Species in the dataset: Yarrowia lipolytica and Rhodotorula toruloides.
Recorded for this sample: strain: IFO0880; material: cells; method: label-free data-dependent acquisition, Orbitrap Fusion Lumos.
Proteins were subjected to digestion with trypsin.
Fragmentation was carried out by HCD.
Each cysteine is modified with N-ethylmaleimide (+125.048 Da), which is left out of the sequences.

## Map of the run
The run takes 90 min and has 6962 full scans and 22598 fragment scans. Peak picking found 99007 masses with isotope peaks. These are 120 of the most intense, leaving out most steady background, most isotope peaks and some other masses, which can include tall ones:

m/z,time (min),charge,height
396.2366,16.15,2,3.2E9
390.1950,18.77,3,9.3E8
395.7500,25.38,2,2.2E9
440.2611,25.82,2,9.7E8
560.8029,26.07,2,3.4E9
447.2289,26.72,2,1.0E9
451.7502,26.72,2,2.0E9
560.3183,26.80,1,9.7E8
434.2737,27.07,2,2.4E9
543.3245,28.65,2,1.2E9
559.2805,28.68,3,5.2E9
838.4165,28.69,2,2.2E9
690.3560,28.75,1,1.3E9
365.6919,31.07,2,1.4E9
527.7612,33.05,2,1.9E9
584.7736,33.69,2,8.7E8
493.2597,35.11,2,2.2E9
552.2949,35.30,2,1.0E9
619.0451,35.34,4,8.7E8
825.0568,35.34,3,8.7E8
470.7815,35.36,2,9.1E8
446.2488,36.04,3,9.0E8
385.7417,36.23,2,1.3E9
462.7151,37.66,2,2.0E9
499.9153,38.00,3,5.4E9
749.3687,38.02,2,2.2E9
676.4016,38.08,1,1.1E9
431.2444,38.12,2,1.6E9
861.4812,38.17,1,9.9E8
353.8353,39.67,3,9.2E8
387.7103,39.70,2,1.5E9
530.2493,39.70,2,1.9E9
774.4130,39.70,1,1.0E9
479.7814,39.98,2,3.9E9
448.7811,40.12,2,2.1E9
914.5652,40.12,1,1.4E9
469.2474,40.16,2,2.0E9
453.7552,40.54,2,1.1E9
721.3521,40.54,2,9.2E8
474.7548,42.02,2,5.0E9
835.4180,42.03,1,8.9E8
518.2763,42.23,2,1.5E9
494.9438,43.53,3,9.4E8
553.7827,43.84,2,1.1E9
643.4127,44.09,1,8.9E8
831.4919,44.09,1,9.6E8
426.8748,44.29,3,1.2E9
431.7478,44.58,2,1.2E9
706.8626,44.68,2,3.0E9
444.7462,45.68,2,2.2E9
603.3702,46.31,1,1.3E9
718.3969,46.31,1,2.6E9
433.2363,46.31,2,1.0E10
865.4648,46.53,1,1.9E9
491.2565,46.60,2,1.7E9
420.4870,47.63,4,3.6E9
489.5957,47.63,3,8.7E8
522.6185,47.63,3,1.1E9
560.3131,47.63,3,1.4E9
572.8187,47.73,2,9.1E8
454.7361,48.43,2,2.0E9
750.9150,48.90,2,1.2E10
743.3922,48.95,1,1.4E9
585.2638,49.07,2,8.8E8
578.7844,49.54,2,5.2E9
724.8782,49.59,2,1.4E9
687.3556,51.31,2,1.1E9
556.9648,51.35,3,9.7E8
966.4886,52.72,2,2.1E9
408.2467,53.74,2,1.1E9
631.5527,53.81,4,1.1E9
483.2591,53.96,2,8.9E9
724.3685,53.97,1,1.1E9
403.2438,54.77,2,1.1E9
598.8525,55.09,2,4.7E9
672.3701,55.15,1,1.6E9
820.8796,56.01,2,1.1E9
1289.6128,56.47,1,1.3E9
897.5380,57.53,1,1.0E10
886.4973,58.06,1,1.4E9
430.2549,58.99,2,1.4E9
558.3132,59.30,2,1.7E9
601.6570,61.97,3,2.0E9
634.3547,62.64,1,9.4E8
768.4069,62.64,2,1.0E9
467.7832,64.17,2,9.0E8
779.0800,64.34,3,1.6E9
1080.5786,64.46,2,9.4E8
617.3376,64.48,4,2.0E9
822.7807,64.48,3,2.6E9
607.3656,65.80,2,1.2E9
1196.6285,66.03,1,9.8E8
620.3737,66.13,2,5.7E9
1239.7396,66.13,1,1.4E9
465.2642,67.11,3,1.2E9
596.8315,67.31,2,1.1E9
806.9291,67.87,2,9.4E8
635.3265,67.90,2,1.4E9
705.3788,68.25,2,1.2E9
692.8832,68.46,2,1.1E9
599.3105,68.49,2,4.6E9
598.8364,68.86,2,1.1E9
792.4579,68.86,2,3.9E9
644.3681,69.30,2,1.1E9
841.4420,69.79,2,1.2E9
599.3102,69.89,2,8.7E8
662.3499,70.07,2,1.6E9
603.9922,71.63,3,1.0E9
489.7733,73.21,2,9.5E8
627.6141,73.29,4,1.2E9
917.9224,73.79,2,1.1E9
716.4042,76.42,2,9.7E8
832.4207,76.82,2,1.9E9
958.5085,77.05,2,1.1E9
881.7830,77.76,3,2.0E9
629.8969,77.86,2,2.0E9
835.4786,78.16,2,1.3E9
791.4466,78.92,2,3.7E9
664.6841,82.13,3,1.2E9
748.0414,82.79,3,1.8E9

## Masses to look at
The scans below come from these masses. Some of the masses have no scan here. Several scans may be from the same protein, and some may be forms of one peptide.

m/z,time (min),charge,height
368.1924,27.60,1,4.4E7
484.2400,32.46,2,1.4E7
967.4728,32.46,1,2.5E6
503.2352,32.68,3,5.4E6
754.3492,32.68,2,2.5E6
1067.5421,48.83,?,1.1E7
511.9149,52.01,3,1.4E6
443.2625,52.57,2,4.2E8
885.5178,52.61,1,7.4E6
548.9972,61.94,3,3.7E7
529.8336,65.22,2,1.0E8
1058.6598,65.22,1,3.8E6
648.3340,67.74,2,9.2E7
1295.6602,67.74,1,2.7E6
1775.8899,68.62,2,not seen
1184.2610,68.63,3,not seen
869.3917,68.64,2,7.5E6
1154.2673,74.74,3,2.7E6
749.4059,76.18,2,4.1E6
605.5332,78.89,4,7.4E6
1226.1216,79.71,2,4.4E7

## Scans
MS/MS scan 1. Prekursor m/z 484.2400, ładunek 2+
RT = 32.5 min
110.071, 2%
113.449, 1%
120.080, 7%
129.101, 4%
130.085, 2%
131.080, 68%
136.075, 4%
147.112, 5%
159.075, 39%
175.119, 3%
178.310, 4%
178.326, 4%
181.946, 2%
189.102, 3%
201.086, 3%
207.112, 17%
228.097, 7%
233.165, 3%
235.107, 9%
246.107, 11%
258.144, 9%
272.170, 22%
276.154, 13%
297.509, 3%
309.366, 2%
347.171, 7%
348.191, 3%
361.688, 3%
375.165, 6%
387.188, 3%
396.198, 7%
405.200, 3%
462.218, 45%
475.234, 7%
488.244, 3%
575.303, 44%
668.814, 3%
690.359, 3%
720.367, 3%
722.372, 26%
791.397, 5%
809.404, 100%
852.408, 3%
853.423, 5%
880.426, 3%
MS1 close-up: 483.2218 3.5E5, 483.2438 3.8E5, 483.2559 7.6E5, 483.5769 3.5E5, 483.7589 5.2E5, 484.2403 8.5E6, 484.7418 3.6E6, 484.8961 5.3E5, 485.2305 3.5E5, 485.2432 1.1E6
Peak labels: 809.404 y7, 131.080 a2, 462.218 y4, 575.303 y5, 159.075 b2, 722.372 y6, 207.112 int(SF-CO), 276.154 y2, 246.107 b3, 235.107 int(SF), 258.144 y2-H2O, 475.234 prec-H2O++, 228.097 b3-H2O, 120.080 immonium F, 396.198 y7-H2O++, 375.165 b4-H2O, 147.112 y1, 791.397 y7-H2O, 129.101 y1-H2O, 880.426 y8, 488.244 b5-H2O, 387.188 y3-H2O, 348.191 int(SFI), 361.688 y6++, 405.200 y3, 130.085 y1-NH3
Top hit: SASFIGEEK, probability 0.99
From: BY PROTMAP: gi|472587567|gb|EMS25063.1| DUF250 domain contaning protein [Rhodosporidium toruloides NP11] gi|647398616|emb|CDR42678.1| RHTO0S07e02872g1_1 [Rhodosporidium toruloides] (FGENESH: predicted gene_7.62, A0A0K3CKU0)

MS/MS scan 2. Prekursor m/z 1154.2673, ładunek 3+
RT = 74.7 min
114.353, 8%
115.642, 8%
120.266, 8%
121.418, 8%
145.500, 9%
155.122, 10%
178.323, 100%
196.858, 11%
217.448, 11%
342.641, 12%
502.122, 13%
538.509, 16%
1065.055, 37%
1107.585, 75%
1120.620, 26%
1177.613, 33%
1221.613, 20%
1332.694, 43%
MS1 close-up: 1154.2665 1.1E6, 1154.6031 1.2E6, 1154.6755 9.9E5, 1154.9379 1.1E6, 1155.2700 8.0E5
Peak labels: 1107.585 b10, 1332.694 b12, 1065.055 y21++, 1177.613 b23++, 1221.613 y11
Top hit: AQQRPPQSLTPQPGSGSPIAQLNPTQLAALQEH, probability 0.60
From: TBP-associated factor 12 (FGENESH: predicted gene_11.317, A0A0K3CNB7), if the peptide is right

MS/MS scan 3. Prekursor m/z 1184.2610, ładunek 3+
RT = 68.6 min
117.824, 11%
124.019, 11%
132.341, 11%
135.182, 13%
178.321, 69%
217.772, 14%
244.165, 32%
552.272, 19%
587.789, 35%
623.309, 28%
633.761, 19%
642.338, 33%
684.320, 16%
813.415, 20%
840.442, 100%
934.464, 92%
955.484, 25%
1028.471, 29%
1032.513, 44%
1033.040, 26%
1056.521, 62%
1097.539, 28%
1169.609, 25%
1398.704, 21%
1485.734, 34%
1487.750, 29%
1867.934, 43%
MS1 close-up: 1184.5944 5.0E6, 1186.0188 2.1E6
Peak labels: 840.442 y8, 934.464 y18++, 1056.521 y10, 1032.513 b12, 1867.934 y18, 1485.734 y14, 642.338 y6, 244.165 y2, 1487.750 b17, 1169.609 y11, 955.484 y9, 1398.704 y13
Top hit: QAAATAATSTSAAAALEPVPEGVSTQITDPTPATEPK, probability 0.90
From: VWFA domain-containing protein (FGENESH: predicted gene_1.63, A0A0K3C6D2)

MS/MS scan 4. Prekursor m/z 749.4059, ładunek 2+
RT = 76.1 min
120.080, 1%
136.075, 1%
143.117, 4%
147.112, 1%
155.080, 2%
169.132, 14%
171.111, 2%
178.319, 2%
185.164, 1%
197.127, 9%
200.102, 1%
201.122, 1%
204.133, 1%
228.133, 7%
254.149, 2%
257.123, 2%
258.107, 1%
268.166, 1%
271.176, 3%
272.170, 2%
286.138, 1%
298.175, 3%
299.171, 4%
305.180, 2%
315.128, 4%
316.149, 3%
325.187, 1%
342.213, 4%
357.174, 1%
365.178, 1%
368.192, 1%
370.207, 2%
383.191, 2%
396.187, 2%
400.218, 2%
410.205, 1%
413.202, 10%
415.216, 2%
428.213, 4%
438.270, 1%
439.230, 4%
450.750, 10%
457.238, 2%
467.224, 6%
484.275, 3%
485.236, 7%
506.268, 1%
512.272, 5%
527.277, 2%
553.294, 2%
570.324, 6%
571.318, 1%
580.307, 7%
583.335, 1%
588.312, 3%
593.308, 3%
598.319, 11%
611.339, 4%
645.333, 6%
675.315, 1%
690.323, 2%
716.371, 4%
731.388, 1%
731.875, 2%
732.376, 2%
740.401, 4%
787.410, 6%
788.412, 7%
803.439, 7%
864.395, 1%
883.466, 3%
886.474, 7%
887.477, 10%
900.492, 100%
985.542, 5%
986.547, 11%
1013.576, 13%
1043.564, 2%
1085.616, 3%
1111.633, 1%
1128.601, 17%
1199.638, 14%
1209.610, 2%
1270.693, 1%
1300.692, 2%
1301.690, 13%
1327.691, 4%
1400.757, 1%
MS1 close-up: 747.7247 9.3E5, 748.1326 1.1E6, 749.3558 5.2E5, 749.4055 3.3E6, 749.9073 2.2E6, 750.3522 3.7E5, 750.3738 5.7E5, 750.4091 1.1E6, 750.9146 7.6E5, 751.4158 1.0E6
Peak labels: 900.492 y8, 1128.601 y10, 1199.638 y11, 1013.576 y9, 598.319 b7, 450.750 y8++, 580.307 b7-H2O, 803.439 y7, 485.236 b6, 228.133 b3, 570.324 a7, 467.224 b6-H2O, 342.213 a5, 740.401 prec-H2O++, 315.128 int(GAAD), 299.171 b4, 1327.691 y13, 143.117 a2, 271.176 a4, 593.308 y5, 298.175 int(PLS), 883.466 y8-NH3, 171.111 b2, 370.207 b5, 272.170 y2, 457.238 a6, 201.122 int(LS), 506.268 y4, 120.080 immonium F, 200.102 int(GAA), 258.107 int(AAD)
Top hit: GIGAADLPPLSSFPR, probability 0.99
From: Cytoplasmic dynein light intermediate chain 1 (Rt10032_c19g6194, A0A511KP77)

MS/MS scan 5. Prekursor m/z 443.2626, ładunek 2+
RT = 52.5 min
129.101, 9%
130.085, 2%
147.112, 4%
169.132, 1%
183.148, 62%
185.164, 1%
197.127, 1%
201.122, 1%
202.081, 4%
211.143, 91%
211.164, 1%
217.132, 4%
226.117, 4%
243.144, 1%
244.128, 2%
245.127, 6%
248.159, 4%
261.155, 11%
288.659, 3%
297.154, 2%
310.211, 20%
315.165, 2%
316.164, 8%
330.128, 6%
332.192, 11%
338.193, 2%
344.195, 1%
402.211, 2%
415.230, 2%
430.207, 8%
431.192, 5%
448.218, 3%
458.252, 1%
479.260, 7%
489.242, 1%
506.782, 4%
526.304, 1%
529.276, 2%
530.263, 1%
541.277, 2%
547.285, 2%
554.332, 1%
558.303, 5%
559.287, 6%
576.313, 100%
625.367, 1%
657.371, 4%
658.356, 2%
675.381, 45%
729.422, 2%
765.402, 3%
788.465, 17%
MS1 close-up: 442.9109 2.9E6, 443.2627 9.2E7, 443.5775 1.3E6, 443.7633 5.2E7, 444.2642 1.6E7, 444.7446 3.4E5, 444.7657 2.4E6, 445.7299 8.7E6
Peak labels: 576.313 y5, 211.143 b2, 183.148 a2, 675.381 y6, 310.211 b3, 788.465 y7, 332.192 y3, 261.155 y2, 129.101 y1-H2O, 316.164 int(PFA), 430.207 int(PFAN), 479.260 y4, 245.127 int(PF), 559.287 y5-NH3, 217.132 int(PF-CO), 147.112 y1, 288.659 y5++, 130.085 y1-NH3, 658.356 y6-NH3, 415.230 int(VPFA), 244.128 y2-NH3, 338.193 y6++, 315.165 y3-NH3, 625.367 b6, 554.332 b5, 243.144 y2-H2O, 197.127 int(VP), 169.132 int(VP-CO), 344.195 int(VPF)
Top hit: PLVPFANK, probability 0.99
From: mannose-1-phosphate guanylyltransferase (FGENESH: predicted gene_6.417, A0A061AYE4)

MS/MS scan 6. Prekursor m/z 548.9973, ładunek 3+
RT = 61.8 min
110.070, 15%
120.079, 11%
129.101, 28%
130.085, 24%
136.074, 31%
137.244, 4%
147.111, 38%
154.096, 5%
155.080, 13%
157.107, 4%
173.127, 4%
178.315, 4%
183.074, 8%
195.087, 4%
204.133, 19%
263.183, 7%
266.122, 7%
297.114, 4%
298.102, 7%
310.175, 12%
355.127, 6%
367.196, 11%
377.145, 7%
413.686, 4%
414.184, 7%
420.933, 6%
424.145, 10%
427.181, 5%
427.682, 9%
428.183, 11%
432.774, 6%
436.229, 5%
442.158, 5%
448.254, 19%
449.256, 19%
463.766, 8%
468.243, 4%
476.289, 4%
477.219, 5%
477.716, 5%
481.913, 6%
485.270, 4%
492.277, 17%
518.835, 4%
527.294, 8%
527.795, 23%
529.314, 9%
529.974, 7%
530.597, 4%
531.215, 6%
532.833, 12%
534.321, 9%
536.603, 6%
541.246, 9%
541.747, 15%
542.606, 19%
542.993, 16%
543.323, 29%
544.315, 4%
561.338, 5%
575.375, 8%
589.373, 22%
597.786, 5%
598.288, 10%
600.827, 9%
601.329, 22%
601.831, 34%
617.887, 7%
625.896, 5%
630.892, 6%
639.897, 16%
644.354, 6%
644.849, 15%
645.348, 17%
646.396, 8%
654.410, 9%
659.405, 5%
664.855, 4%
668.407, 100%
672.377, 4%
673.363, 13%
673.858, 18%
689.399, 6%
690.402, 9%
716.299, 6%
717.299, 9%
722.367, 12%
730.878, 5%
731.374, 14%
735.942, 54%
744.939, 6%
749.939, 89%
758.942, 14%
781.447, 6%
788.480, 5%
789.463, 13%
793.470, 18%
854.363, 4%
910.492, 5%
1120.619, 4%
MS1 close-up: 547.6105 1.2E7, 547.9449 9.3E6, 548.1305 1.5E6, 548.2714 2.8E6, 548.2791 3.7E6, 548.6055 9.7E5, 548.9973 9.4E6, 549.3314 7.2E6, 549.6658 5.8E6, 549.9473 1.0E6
Peak labels: 668.407 b12++, 749.939 b13++, 735.942 y13-H2O++, 147.111 y1, 136.074 immonium Y, 543.323 prec-NH3+++, 129.101 y1-H2O, 130.085 y1-NH3, 589.373 b10++, 639.897 b11++, 542.993 prec-H2O+++, 532.833 b9++, 310.175 y2, 120.079 b2-NH3++, 367.196 y3, 263.183 b4++, 744.939 y13++, 781.447 y7, 432.774 b7++, 630.892 b11-H2O++, 659.405 b12-H2O++, 910.492 y8, 476.289 b8++, 1120.619 y10, 468.243 y4
Top hit: RVIRPLESLLTGYK, probability 0.99
From: H/ACA ribonucleoprotein complex subunit CBF5 (FGENESH: predicted gene_7.403, A0A0K3CHP3)

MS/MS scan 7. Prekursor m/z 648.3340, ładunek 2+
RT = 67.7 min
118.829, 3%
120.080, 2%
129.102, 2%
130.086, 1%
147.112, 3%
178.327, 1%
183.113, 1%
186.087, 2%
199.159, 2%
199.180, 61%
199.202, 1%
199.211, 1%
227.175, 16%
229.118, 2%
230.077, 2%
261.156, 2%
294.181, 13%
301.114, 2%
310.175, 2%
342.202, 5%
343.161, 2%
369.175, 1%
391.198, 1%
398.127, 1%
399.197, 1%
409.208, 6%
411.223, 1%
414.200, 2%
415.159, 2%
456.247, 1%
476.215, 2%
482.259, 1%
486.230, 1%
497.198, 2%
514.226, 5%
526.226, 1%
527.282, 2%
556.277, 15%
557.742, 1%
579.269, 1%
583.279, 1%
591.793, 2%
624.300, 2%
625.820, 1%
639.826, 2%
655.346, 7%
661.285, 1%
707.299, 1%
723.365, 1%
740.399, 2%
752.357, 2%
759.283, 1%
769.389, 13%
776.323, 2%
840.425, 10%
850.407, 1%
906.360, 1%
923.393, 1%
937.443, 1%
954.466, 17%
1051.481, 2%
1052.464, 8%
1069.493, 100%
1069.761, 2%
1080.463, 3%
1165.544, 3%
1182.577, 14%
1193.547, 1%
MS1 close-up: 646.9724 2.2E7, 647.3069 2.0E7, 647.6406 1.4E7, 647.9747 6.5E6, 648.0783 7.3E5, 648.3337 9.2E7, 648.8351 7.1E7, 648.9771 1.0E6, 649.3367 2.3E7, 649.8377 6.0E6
Peak labels: 1069.493 y9, 199.180 a2, 954.466 y8, 227.175 b2, 556.277 y4, 1182.577 y10, 769.389 y6, 294.181 y2, 840.425 y7, 1052.464 y9-NH3, 655.346 y5, 409.208 y3, 342.202 b3, 1165.544 y10-NH3, 147.112 y1, 415.159 int(DNAN), 129.102 y1-H2O, 1051.481 y9-H2O, 591.793 y10++, 186.087 int(NA), 476.215 int(NVFD), 527.282 b5, 120.080 immonium F, 624.300 b6-NH3, 229.118 int(ID), 740.399 b7, 414.200 int(IDNA), 301.114 int(DNA), 752.357 y6-NH3, 639.826 prec-NH3++, 230.077 int(DN), 343.161 int(IDN), 937.443 y8-NH3, 130.086 y1-NH3, 399.197 int(NANV), 583.279 y10-NH3++, 456.247 b4, 723.365 b7-NH3, 391.198 y3-H2O
Top hit: IIDNANVFDFK, probability 0.99
From: NADP-dependent oxidoreductase domain-containing protein (AAT19DRAFT_14213, A0A2T0AB09)

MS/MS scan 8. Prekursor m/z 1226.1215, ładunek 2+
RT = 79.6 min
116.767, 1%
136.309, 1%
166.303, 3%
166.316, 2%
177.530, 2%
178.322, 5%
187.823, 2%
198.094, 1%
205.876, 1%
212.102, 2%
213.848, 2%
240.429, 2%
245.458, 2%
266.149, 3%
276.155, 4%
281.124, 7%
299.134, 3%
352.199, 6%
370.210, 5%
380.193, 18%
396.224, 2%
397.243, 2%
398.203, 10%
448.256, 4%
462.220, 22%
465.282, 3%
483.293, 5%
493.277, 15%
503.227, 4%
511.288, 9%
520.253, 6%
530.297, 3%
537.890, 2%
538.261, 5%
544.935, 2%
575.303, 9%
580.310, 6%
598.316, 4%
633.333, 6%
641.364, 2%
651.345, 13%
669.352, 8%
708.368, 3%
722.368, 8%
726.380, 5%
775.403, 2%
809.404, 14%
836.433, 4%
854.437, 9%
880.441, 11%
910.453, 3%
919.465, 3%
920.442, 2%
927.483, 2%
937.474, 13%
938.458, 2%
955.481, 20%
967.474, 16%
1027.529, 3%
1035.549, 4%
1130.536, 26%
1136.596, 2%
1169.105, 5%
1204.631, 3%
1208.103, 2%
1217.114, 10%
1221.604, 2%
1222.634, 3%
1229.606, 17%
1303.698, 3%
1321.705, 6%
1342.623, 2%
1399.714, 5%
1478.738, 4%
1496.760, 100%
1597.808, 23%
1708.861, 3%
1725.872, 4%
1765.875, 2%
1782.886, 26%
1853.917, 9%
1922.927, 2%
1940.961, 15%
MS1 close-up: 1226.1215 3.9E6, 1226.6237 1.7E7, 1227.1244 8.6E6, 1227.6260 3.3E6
Relative to scan 1, the neutral mass is about 1483.76 Da heavier. The peaks in common include that scan's y2, y4, y5, y6, y7 and y8.
Peak labels: 1496.760 y14, 1130.536 y10, 1782.886 y17, 1597.808 y15, 462.220 y4, 955.481 b11, 380.193 b5-H2O, 1229.606 y11, 967.474 y9, 493.277 b6-H2O, 1940.961 y19, 809.404 y7, 937.474 b11-H2O, 651.345 b8-H2O, 880.441 y8, 398.203 b5, 1217.114 prec-H2O++, 854.437 b10, 1853.917 y18, 575.303 y5, 511.288 b6, 722.368 y6, 669.352 b8, 281.124 b4-H2O, 1321.705 b15, 580.310 b7-H2O, 726.380 b9, 483.293 a6, 1169.105 y23++, 1399.714 y13, 370.210 a5, 1725.872 y16, 276.155 y2, 598.316 b7, 1478.738 y14-H2O, 836.433 b10-H2O, 1204.631 b14-H2O, 1303.698 b15-H2O, 1027.529 y20++, 530.297 int(PGLVY), 1708.861 y16-NH3, 1222.634 b14, 708.368 b9-H2O, 299.134 b4, 1922.927 y19-H2O, 397.243 int(PSVL), 927.483 a11, 1765.875 y17-NH3, 938.458 b11-NH3, 641.364 a8, 212.102 b3
Top hit: GGPSVLSAGQTPGLVYSASFIGEEK, probability 0.99
From: BY PROTMAP: gi|472587567|gb|EMS25063.1| DUF250 domain contaning protein [Rhodosporidium toruloides NP11] gi|647398616|emb|CDR42678.1| RHTO0S07e02872g1_1 [Rhodosporidium toruloides] (FGENESH: predicted gene_7.62, A0A0K3CKU0)

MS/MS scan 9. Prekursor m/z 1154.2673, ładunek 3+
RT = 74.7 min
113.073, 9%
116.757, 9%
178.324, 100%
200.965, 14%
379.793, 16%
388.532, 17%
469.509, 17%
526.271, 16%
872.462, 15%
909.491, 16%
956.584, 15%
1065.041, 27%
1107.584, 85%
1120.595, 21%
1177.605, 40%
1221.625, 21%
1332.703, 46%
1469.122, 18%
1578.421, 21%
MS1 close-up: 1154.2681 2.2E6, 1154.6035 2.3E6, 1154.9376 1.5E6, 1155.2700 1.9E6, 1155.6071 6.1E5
Peak labels: 1107.584 b10, 1332.703 b12, 1177.605 b23++, 1065.041 y21++, 1221.625 y11, 1120.595 b22++, 526.271 y4, 909.491 y8, 872.462 y16++
Top hit: AQQRPPQSLTPQPGSGSPIAQLNPTQLAALQEH, probability 0.60
From: TBP-associated factor 12 (FGENESH: predicted gene_11.317, A0A0K3CNB7), if the peptide is right

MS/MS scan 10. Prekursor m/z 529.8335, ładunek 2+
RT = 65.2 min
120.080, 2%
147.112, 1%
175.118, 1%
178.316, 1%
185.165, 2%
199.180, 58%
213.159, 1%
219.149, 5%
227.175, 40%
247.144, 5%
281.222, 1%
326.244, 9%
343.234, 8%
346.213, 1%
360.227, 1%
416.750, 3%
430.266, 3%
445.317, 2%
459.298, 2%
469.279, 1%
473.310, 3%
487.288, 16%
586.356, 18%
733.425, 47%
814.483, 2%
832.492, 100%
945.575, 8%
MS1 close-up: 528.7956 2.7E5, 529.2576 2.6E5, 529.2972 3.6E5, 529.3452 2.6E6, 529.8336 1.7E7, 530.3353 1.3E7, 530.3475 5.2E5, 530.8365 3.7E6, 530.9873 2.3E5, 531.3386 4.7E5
Peak labels: 832.492 y8, 199.180 a2, 733.425 y7, 227.175 b2, 586.356 y6, 487.288 y5, 326.244 b3, 343.234 y3, 945.575 y9, 219.149 int(VF-CO), 247.144 int(VF), 430.266 y4, 416.750 y8++, 473.310 b4, 814.483 y8-H2O, 445.317 a4, 459.298 int(IVFV), 120.080 immonium F, 185.165 int(IV-CO), 147.112 y1, 213.159 int(IV), 360.227 int(IVF), 469.279 y5-H2O, 346.213 int(VFV)
Top hit: IIVFVGSPVK, probability 0.99
From: VWFA domain-containing protein (FGENESH: predicted gene_1.63, A0A0K3C6D2)

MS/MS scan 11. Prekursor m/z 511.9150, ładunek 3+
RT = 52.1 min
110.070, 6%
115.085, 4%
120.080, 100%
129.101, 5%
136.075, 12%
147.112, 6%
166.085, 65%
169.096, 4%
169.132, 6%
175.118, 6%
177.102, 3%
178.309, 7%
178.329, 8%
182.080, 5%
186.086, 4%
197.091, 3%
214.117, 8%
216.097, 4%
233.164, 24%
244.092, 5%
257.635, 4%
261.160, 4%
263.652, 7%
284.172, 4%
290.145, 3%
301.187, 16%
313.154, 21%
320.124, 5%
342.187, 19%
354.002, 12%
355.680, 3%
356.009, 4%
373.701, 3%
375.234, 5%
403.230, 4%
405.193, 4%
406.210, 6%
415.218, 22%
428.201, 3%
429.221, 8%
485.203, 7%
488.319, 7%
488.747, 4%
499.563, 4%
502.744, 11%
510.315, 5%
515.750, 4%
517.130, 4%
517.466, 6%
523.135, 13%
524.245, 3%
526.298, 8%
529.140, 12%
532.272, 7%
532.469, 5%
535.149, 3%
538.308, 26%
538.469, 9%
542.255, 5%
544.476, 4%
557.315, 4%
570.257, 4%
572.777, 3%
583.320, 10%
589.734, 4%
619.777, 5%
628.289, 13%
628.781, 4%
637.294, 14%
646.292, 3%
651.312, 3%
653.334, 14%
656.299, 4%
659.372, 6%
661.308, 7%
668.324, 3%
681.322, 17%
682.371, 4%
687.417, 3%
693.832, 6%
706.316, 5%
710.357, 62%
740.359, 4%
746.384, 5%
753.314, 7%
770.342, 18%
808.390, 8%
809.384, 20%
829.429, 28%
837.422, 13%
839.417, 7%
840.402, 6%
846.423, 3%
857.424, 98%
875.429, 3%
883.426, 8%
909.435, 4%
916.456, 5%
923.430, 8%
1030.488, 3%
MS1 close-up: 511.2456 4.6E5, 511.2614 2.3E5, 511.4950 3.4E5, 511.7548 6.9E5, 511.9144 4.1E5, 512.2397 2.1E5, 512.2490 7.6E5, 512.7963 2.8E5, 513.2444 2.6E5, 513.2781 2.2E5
Peak labels: 120.080 immonium F, 233.164 a2, 770.342 y6, 637.294 y10++, 628.289 y10-H2O++, 883.426 y7, 753.314 y6-NH3, 110.070 immonium H, 147.112 y1, 693.832 y11++, 129.101 y1-H2O, 542.255 y4, 746.384 b6-H2O, 284.172 y2, 261.160 b2, 515.750 y8++, 656.299 y5, 628.781 y10-NH3++, 572.777 y9++, 651.312 b5, 1030.488 y8, 524.245 y4-H2O
Top hit: FIENFINNEEHK, probability 0.99
From: Uncharacterized protein (FGENESH: predicted gene_10.277, A0A0K3CIT7)

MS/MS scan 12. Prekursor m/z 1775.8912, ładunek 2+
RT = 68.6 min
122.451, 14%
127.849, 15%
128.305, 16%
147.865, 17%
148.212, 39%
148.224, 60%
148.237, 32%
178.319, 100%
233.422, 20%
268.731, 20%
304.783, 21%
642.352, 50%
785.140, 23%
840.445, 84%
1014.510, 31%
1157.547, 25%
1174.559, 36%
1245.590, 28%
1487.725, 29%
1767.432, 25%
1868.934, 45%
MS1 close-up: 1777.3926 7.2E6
Same neutral mass as scan 3, in a different charge state and at about the same time. Shared peaks include that scan's b17, y6 and y8.
Peak labels: 840.445 y8, 642.352 y6, 1174.559 b14, 1487.725 b17, 1245.590 b15, 1157.547 b14-NH3
Top hit: QAAATAATSTSAAAALEPVPEGVSTQITDPTPATEPK, probability 0.60
From: VWFA domain-containing protein (FGENESH: predicted gene_1.63, A0A0K3C6D2), if the peptide is right

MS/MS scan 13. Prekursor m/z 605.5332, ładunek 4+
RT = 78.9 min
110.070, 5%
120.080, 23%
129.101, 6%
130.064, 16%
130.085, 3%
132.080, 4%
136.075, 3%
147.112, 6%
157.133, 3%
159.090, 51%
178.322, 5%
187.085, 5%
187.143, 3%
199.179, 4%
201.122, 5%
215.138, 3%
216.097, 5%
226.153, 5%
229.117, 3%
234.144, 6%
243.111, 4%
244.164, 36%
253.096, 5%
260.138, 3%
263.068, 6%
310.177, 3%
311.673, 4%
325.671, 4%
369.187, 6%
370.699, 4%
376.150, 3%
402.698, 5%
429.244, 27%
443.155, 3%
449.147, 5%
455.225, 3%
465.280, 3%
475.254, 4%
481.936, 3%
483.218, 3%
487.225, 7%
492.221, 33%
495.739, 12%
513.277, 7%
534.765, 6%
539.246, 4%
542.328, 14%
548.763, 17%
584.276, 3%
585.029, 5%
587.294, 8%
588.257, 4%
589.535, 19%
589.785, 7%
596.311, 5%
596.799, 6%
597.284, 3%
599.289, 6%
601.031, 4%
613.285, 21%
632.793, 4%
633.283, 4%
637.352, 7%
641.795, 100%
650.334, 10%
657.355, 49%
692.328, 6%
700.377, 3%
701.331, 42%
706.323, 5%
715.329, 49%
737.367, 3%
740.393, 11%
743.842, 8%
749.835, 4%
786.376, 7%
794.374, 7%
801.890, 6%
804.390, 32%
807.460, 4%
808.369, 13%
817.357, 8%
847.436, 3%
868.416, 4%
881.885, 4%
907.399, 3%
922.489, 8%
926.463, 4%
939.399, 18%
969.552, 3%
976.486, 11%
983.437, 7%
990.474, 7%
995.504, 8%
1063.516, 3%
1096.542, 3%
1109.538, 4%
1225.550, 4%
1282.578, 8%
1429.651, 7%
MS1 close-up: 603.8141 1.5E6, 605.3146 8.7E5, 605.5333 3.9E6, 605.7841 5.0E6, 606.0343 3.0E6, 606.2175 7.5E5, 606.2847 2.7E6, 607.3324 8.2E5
Peak labels: 641.795 b11++, 159.090 immonium W, 715.329 b12++, 657.355 y6, 244.164 y2, 492.221 b8++, 804.390 y7, 429.244 y4, 120.080 immonium F, 613.285 b10++, 589.535 prec-CH4SO++++, 939.399 b15++, 548.763 b9++, 542.328 y5, 808.369 b13++, 495.739 y8++, 740.393 y7-CH4SO, 650.334 b5, 1282.578 b11, 983.437 b8, 487.225 y8-NH3++, 589.785 prec-CH4SO++++ isotope, 1429.651 b12, 513.277 b4, 990.474 y8, 786.376 y7-H2O, 263.068 int(M(+15.99)D), 147.112 y1, 369.187 b6++, 129.101 y1-H2O, 706.323 b12-H2O++, 201.122 int(DL-CO), 226.153 y2-H2O, 402.698 y7++, 110.070 immonium H, 449.147 int(WM(+15.99)D), 325.671 b5++, 370.699 y7-CH4SO++, 881.885 b14++, 632.793 b11-H2O++, 633.283 b11-NH3++, 539.246 b13+++, 601.031 prec-H2O++++, 1225.550 b10, 588.257 b14+++, 130.085 y1-NH3, 229.117 int(DL), 483.218 b8-H2O++, 737.367 b6, 376.150 int(M(+15.99)DI)
Top hit: DRQLHSMDLEGFWM(+15.99)DIGQPK, probability 0.99
From: mannose-1-phosphate guanylyltransferase (FGENESH: predicted gene_6.417, A0A061AYE4)

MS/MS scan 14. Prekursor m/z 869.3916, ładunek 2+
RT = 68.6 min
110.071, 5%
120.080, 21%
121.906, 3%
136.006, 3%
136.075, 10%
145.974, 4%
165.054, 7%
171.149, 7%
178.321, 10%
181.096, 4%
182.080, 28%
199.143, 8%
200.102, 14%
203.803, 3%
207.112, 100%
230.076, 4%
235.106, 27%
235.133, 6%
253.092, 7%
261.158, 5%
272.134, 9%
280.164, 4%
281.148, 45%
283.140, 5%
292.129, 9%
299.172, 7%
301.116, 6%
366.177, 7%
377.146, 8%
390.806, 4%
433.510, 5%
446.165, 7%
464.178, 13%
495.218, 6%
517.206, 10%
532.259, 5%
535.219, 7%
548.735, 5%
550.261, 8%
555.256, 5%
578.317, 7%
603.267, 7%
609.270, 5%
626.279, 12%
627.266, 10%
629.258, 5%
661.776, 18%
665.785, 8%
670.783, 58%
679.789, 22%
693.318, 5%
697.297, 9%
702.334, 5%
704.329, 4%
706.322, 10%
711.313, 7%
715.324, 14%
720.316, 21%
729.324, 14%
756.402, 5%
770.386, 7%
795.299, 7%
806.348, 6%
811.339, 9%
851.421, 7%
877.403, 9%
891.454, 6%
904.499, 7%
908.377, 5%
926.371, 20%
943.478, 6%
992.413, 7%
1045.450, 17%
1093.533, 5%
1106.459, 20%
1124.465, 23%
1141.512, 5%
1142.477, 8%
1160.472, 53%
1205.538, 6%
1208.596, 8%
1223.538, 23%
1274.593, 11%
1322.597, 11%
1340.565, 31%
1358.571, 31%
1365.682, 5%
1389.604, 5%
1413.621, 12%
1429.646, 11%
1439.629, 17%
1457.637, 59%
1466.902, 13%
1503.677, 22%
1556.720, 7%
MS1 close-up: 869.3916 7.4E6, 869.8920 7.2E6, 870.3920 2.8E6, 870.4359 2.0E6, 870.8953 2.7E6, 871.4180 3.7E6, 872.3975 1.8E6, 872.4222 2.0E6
Peak labels: 207.112 a2, 1457.637 b14, 670.783 b13-H2O++, 1160.472 b11, 281.148 y2, 1340.565 b13-H2O, 1358.571 b13, 182.080 y1, 235.106 b2, 679.789 b13++, 1503.677 y14, 120.080 immonium F, 720.316 b14-H2O++, 1045.450 b10, 1439.629 b14-H2O, 729.324 b14++, 464.178 b5, 1429.646 a14, 1274.593 y11, 136.075 immonium Y, 517.206 b6-H2O, 292.129 b3, 1142.477 b11-H2O, 199.143 int(VV), 377.146 int(FGGD), 795.299 b8, 171.149 int(VV-CO), 535.219 b6, 366.177 int(LHD), 253.092 int(HD), 1556.720 b15, 446.165 b5-H2O, 578.317 y5, 943.478 y8, 301.116 int(GGDA), 495.218 int(ELHD), 908.377 b9, 629.258 b12++, 110.071 immonium H, 230.076 int(GGD)
Top hit: SFGGDAMELHDPTVVY, probability 0.99
From: BY PROTMAP: gi|472585803|gb|EMS23345.1| inosine/uridine-preferring nucleoside hydrolase [Rhodosporidium toruloides NP11] gi|647395803|emb|CDR37513.1| RHTO0S02e15830g1_1 [Rhodosporidium toruloides] (FGENESH: predicted gene_5.8, A0A0K3CDE1)

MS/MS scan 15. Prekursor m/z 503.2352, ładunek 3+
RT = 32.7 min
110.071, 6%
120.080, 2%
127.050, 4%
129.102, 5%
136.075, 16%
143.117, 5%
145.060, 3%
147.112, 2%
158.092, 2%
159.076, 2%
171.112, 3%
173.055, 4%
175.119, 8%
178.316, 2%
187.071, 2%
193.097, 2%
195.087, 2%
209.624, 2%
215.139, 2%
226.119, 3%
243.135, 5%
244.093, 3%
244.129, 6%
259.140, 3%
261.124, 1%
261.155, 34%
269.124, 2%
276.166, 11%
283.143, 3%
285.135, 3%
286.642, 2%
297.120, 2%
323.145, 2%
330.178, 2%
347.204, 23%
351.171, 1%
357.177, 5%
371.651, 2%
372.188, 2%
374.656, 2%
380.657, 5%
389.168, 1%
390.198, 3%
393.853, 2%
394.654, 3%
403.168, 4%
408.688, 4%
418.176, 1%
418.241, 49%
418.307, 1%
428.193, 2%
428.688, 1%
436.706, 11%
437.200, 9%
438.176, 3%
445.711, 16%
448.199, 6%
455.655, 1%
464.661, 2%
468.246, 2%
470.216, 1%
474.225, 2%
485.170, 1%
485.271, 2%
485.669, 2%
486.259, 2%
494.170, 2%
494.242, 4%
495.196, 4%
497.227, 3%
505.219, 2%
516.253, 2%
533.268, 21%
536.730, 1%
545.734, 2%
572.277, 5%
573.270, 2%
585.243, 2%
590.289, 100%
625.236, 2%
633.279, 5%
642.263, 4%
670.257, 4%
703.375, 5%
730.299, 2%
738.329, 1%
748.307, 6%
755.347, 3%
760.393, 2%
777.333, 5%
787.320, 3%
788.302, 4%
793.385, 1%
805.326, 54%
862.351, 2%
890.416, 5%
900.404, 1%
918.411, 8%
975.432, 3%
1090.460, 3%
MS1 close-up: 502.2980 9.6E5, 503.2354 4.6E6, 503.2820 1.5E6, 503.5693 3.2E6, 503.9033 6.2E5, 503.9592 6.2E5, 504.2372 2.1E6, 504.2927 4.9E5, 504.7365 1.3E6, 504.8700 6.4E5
Peak labels: 590.289 y6, 805.326 b7, 418.241 y4, 347.204 y3, 533.268 y5, 136.075 immonium Y, 276.166 y2, 918.411 b8, 175.119 y1, 244.129 int(AAT), 448.199 b3, 110.071 immonium H, 748.307 b6, 777.333 a7, 633.279 b5, 703.375 y7, 572.277 y6-H2O, 357.177 int(LGDA), 890.416 a8, 143.117 int(GL-CO), 173.055 int(DG), 788.302 b7-NH3, 403.168 b7++, 259.140 y2-NH3, 226.119 int(AAT-H2O), 787.320 b7-H2O, 283.143 a2, 1090.460 b10, 285.135 int(FH), 145.060 int(DG-CO), 244.093 int(QD), 497.227 prec-H2O+++, 394.654 b7-NH3++, 975.432 b9, 438.176 int(HGQD), 171.112 int(GL), 159.076 int(DA-CO), 120.080 immonium F, 730.299 b6-H2O, 545.734 b10++, 209.624 y4++, 760.393 y8, 286.642 y6-H2O++, 505.219 b4, 187.071 int(DA), 158.092 y1-NH3, 374.656 b6++, 323.145 int(HGQ), 195.087 int(HG), 372.188 y8-NH3++, 330.178 y3-NH3, 536.730 b10-H2O++, 900.404 b8-H2O, 470.216 int(FHGQ)
Top hit: YFHGQDGLGDAATR, probability 0.99
From: BY PROTMAP: gi|472585803|gb|EMS23345.1| inosine/uridine-preferring nucleoside hydrolase [Rhodosporidium toruloides NP11] gi|647395803|emb|CDR37513.1| RHTO0S02e15830g1_1 [Rhodosporidium toruloides] (FGENESH: predicted gene_5.8, A0A0K3CDE1)

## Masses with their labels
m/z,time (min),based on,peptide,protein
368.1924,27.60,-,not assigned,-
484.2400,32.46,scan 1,SASFIGEEK,BY PROTMAP: gi|472587567|gb|EMS25063.1| DUF250 domain contaning protein [Rhodosporidium toruloides NP11] gi|647398616|emb|CDR42678.1| RHTO0S07e02872g1_1 [Rhodosporidium toruloides] (A0A0K3CKU0)
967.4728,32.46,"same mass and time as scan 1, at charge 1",SASFIGEEK,BY PROTMAP: gi|472587567|gb|EMS25063.1| DUF250 domain contaning protein [Rhodosporidium toruloides NP11] gi|647398616|emb|CDR42678.1| RHTO0S07e02872g1_1 [Rhodosporidium toruloides] (A0A0K3CKU0)
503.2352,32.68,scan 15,YFHGQDGLGDAATR,BY PROTMAP: gi|472585803|gb|EMS23345.1| inosine/uridine-preferring nucleoside hydrolase [Rhodosporidium toruloides NP11] gi|647395803|emb|CDR37513.1| RHTO0S02e15830g1_1 [Rhodosporidium toruloides] (A0A0K3CDE1)
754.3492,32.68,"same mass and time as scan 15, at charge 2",YFHGQDGLGDAATR,BY PROTMAP: gi|472585803|gb|EMS23345.1| inosine/uridine-preferring nucleoside hydrolase [Rhodosporidium toruloides NP11] gi|647395803|emb|CDR37513.1| RHTO0S02e15830g1_1 [Rhodosporidium toruloides] (A0A0K3CDE1)
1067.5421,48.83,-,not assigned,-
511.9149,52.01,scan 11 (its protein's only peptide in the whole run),FIENFINNEEHK,Uncharacterized protein (A0A0K3CIT7) (rests on one peptide)
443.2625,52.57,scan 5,PLVPFANK,mannose-1-phosphate guanylyltransferase (A0A061AYE4)
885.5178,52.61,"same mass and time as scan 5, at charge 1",PLVPFANK,mannose-1-phosphate guanylyltransferase (A0A061AYE4)
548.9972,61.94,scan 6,RVIRPLESLLTGYK,H/ACA ribonucleoprotein complex subunit CBF5 (A0A0K3CHP3)
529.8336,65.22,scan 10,IIVFVGSPVK,VWFA domain-containing protein (A0A0K3C6D2)
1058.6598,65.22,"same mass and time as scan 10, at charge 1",IIVFVGSPVK,VWFA domain-containing protein (A0A0K3C6D2)
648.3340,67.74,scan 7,IIDNANVFDFK,NADP-dependent oxidoreductase domain-containing protein (A0A2T0AB09)
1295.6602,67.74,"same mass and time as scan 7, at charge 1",IIDNANVFDFK,NADP-dependent oxidoreductase domain-containing protein (A0A2T0AB09)
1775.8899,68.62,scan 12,QAAATAATSTSAAAALEPVPEGVSTQITDPTPATEPK (uncertain),"VWFA domain-containing protein (A0A0K3C6D2), if the peptide is right"
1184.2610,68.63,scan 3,QAAATAATSTSAAAALEPVPEGVSTQITDPTPATEPK,VWFA domain-containing protein (A0A0K3C6D2)
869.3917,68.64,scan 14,SFGGDAMELHDPTVVY,BY PROTMAP: gi|472585803|gb|EMS23345.1| inosine/uridine-preferring nucleoside hydrolase [Rhodosporidium toruloides NP11] gi|647395803|emb|CDR37513.1| RHTO0S02e15830g1_1 [Rhodosporidium toruloides] (A0A0K3CDE1)
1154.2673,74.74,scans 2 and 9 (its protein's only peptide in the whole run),AQQRPPQSLTPQPGSGSPIAQLNPTQLAALQEH (uncertain),"TBP-associated factor 12 (A0A0K3CNB7), if the peptide is right (rests on one peptide)"
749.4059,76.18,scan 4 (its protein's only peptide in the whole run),GIGAADLPPLSSFPR,Cytoplasmic dynein light intermediate chain 1 (A0A511KP77) (rests on one peptide)
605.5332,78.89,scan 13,DRQLHSMDLEGFWM(+15.99)DIGQPK,mannose-1-phosphate guanylyltransferase (A0A061AYE4)
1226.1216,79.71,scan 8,GGPSVLSAGQTPGLVYSASFIGEEK,BY PROTMAP: gi|472587567|gb|EMS25063.1| DUF250 domain contaning protein [Rhodosporidium toruloides NP11] gi|647398616|emb|CDR42678.1| RHTO0S07e02872g1_1 [Rhodosporidium toruloides] (A0A0K3CKU0)

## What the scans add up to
- Scans 1 and 8: 2 peptides of BY PROTMAP: gi|472587567|gb|EMS25063.1| DUF250 domain contaning protein [Rhodosporidium toruloides NP11] gi|647398616|emb|CDR42678.1| RHTO0S07e02872g1_1 [Rhodosporidium toruloides] (FGENESH: predicted gene_7.62, A0A0K3CKU0). These scans cover residues 354-378 of its 381 residues.
- Scans 3 and 10: 2 peptides of VWFA domain-containing protein (FGENESH: predicted gene_1.63, A0A0K3C6D2). These scans cover residues 110-119 and 258-294 of its 401 residues. Scan 12 may belong here too.
- Scans 5 and 13: 2 peptides of mannose-1-phosphate guanylyltransferase (FGENESH: predicted gene_6.417, A0A061AYE4). These scans cover residues 28-35 and 208-227 of its 368 residues.
- Scans 14 and 15: 2 peptides of BY PROTMAP: gi|472585803|gb|EMS23345.1| inosine/uridine-preferring nucleoside hydrolase [Rhodosporidium toruloides NP11] gi|647395803|emb|CDR37513.1| RHTO0S02e15830g1_1 [Rhodosporidium toruloides] (FGENESH: predicted gene_5.8, A0A0K3CDE1). These scans cover residues 112-125 and 296-311 of its 448 residues.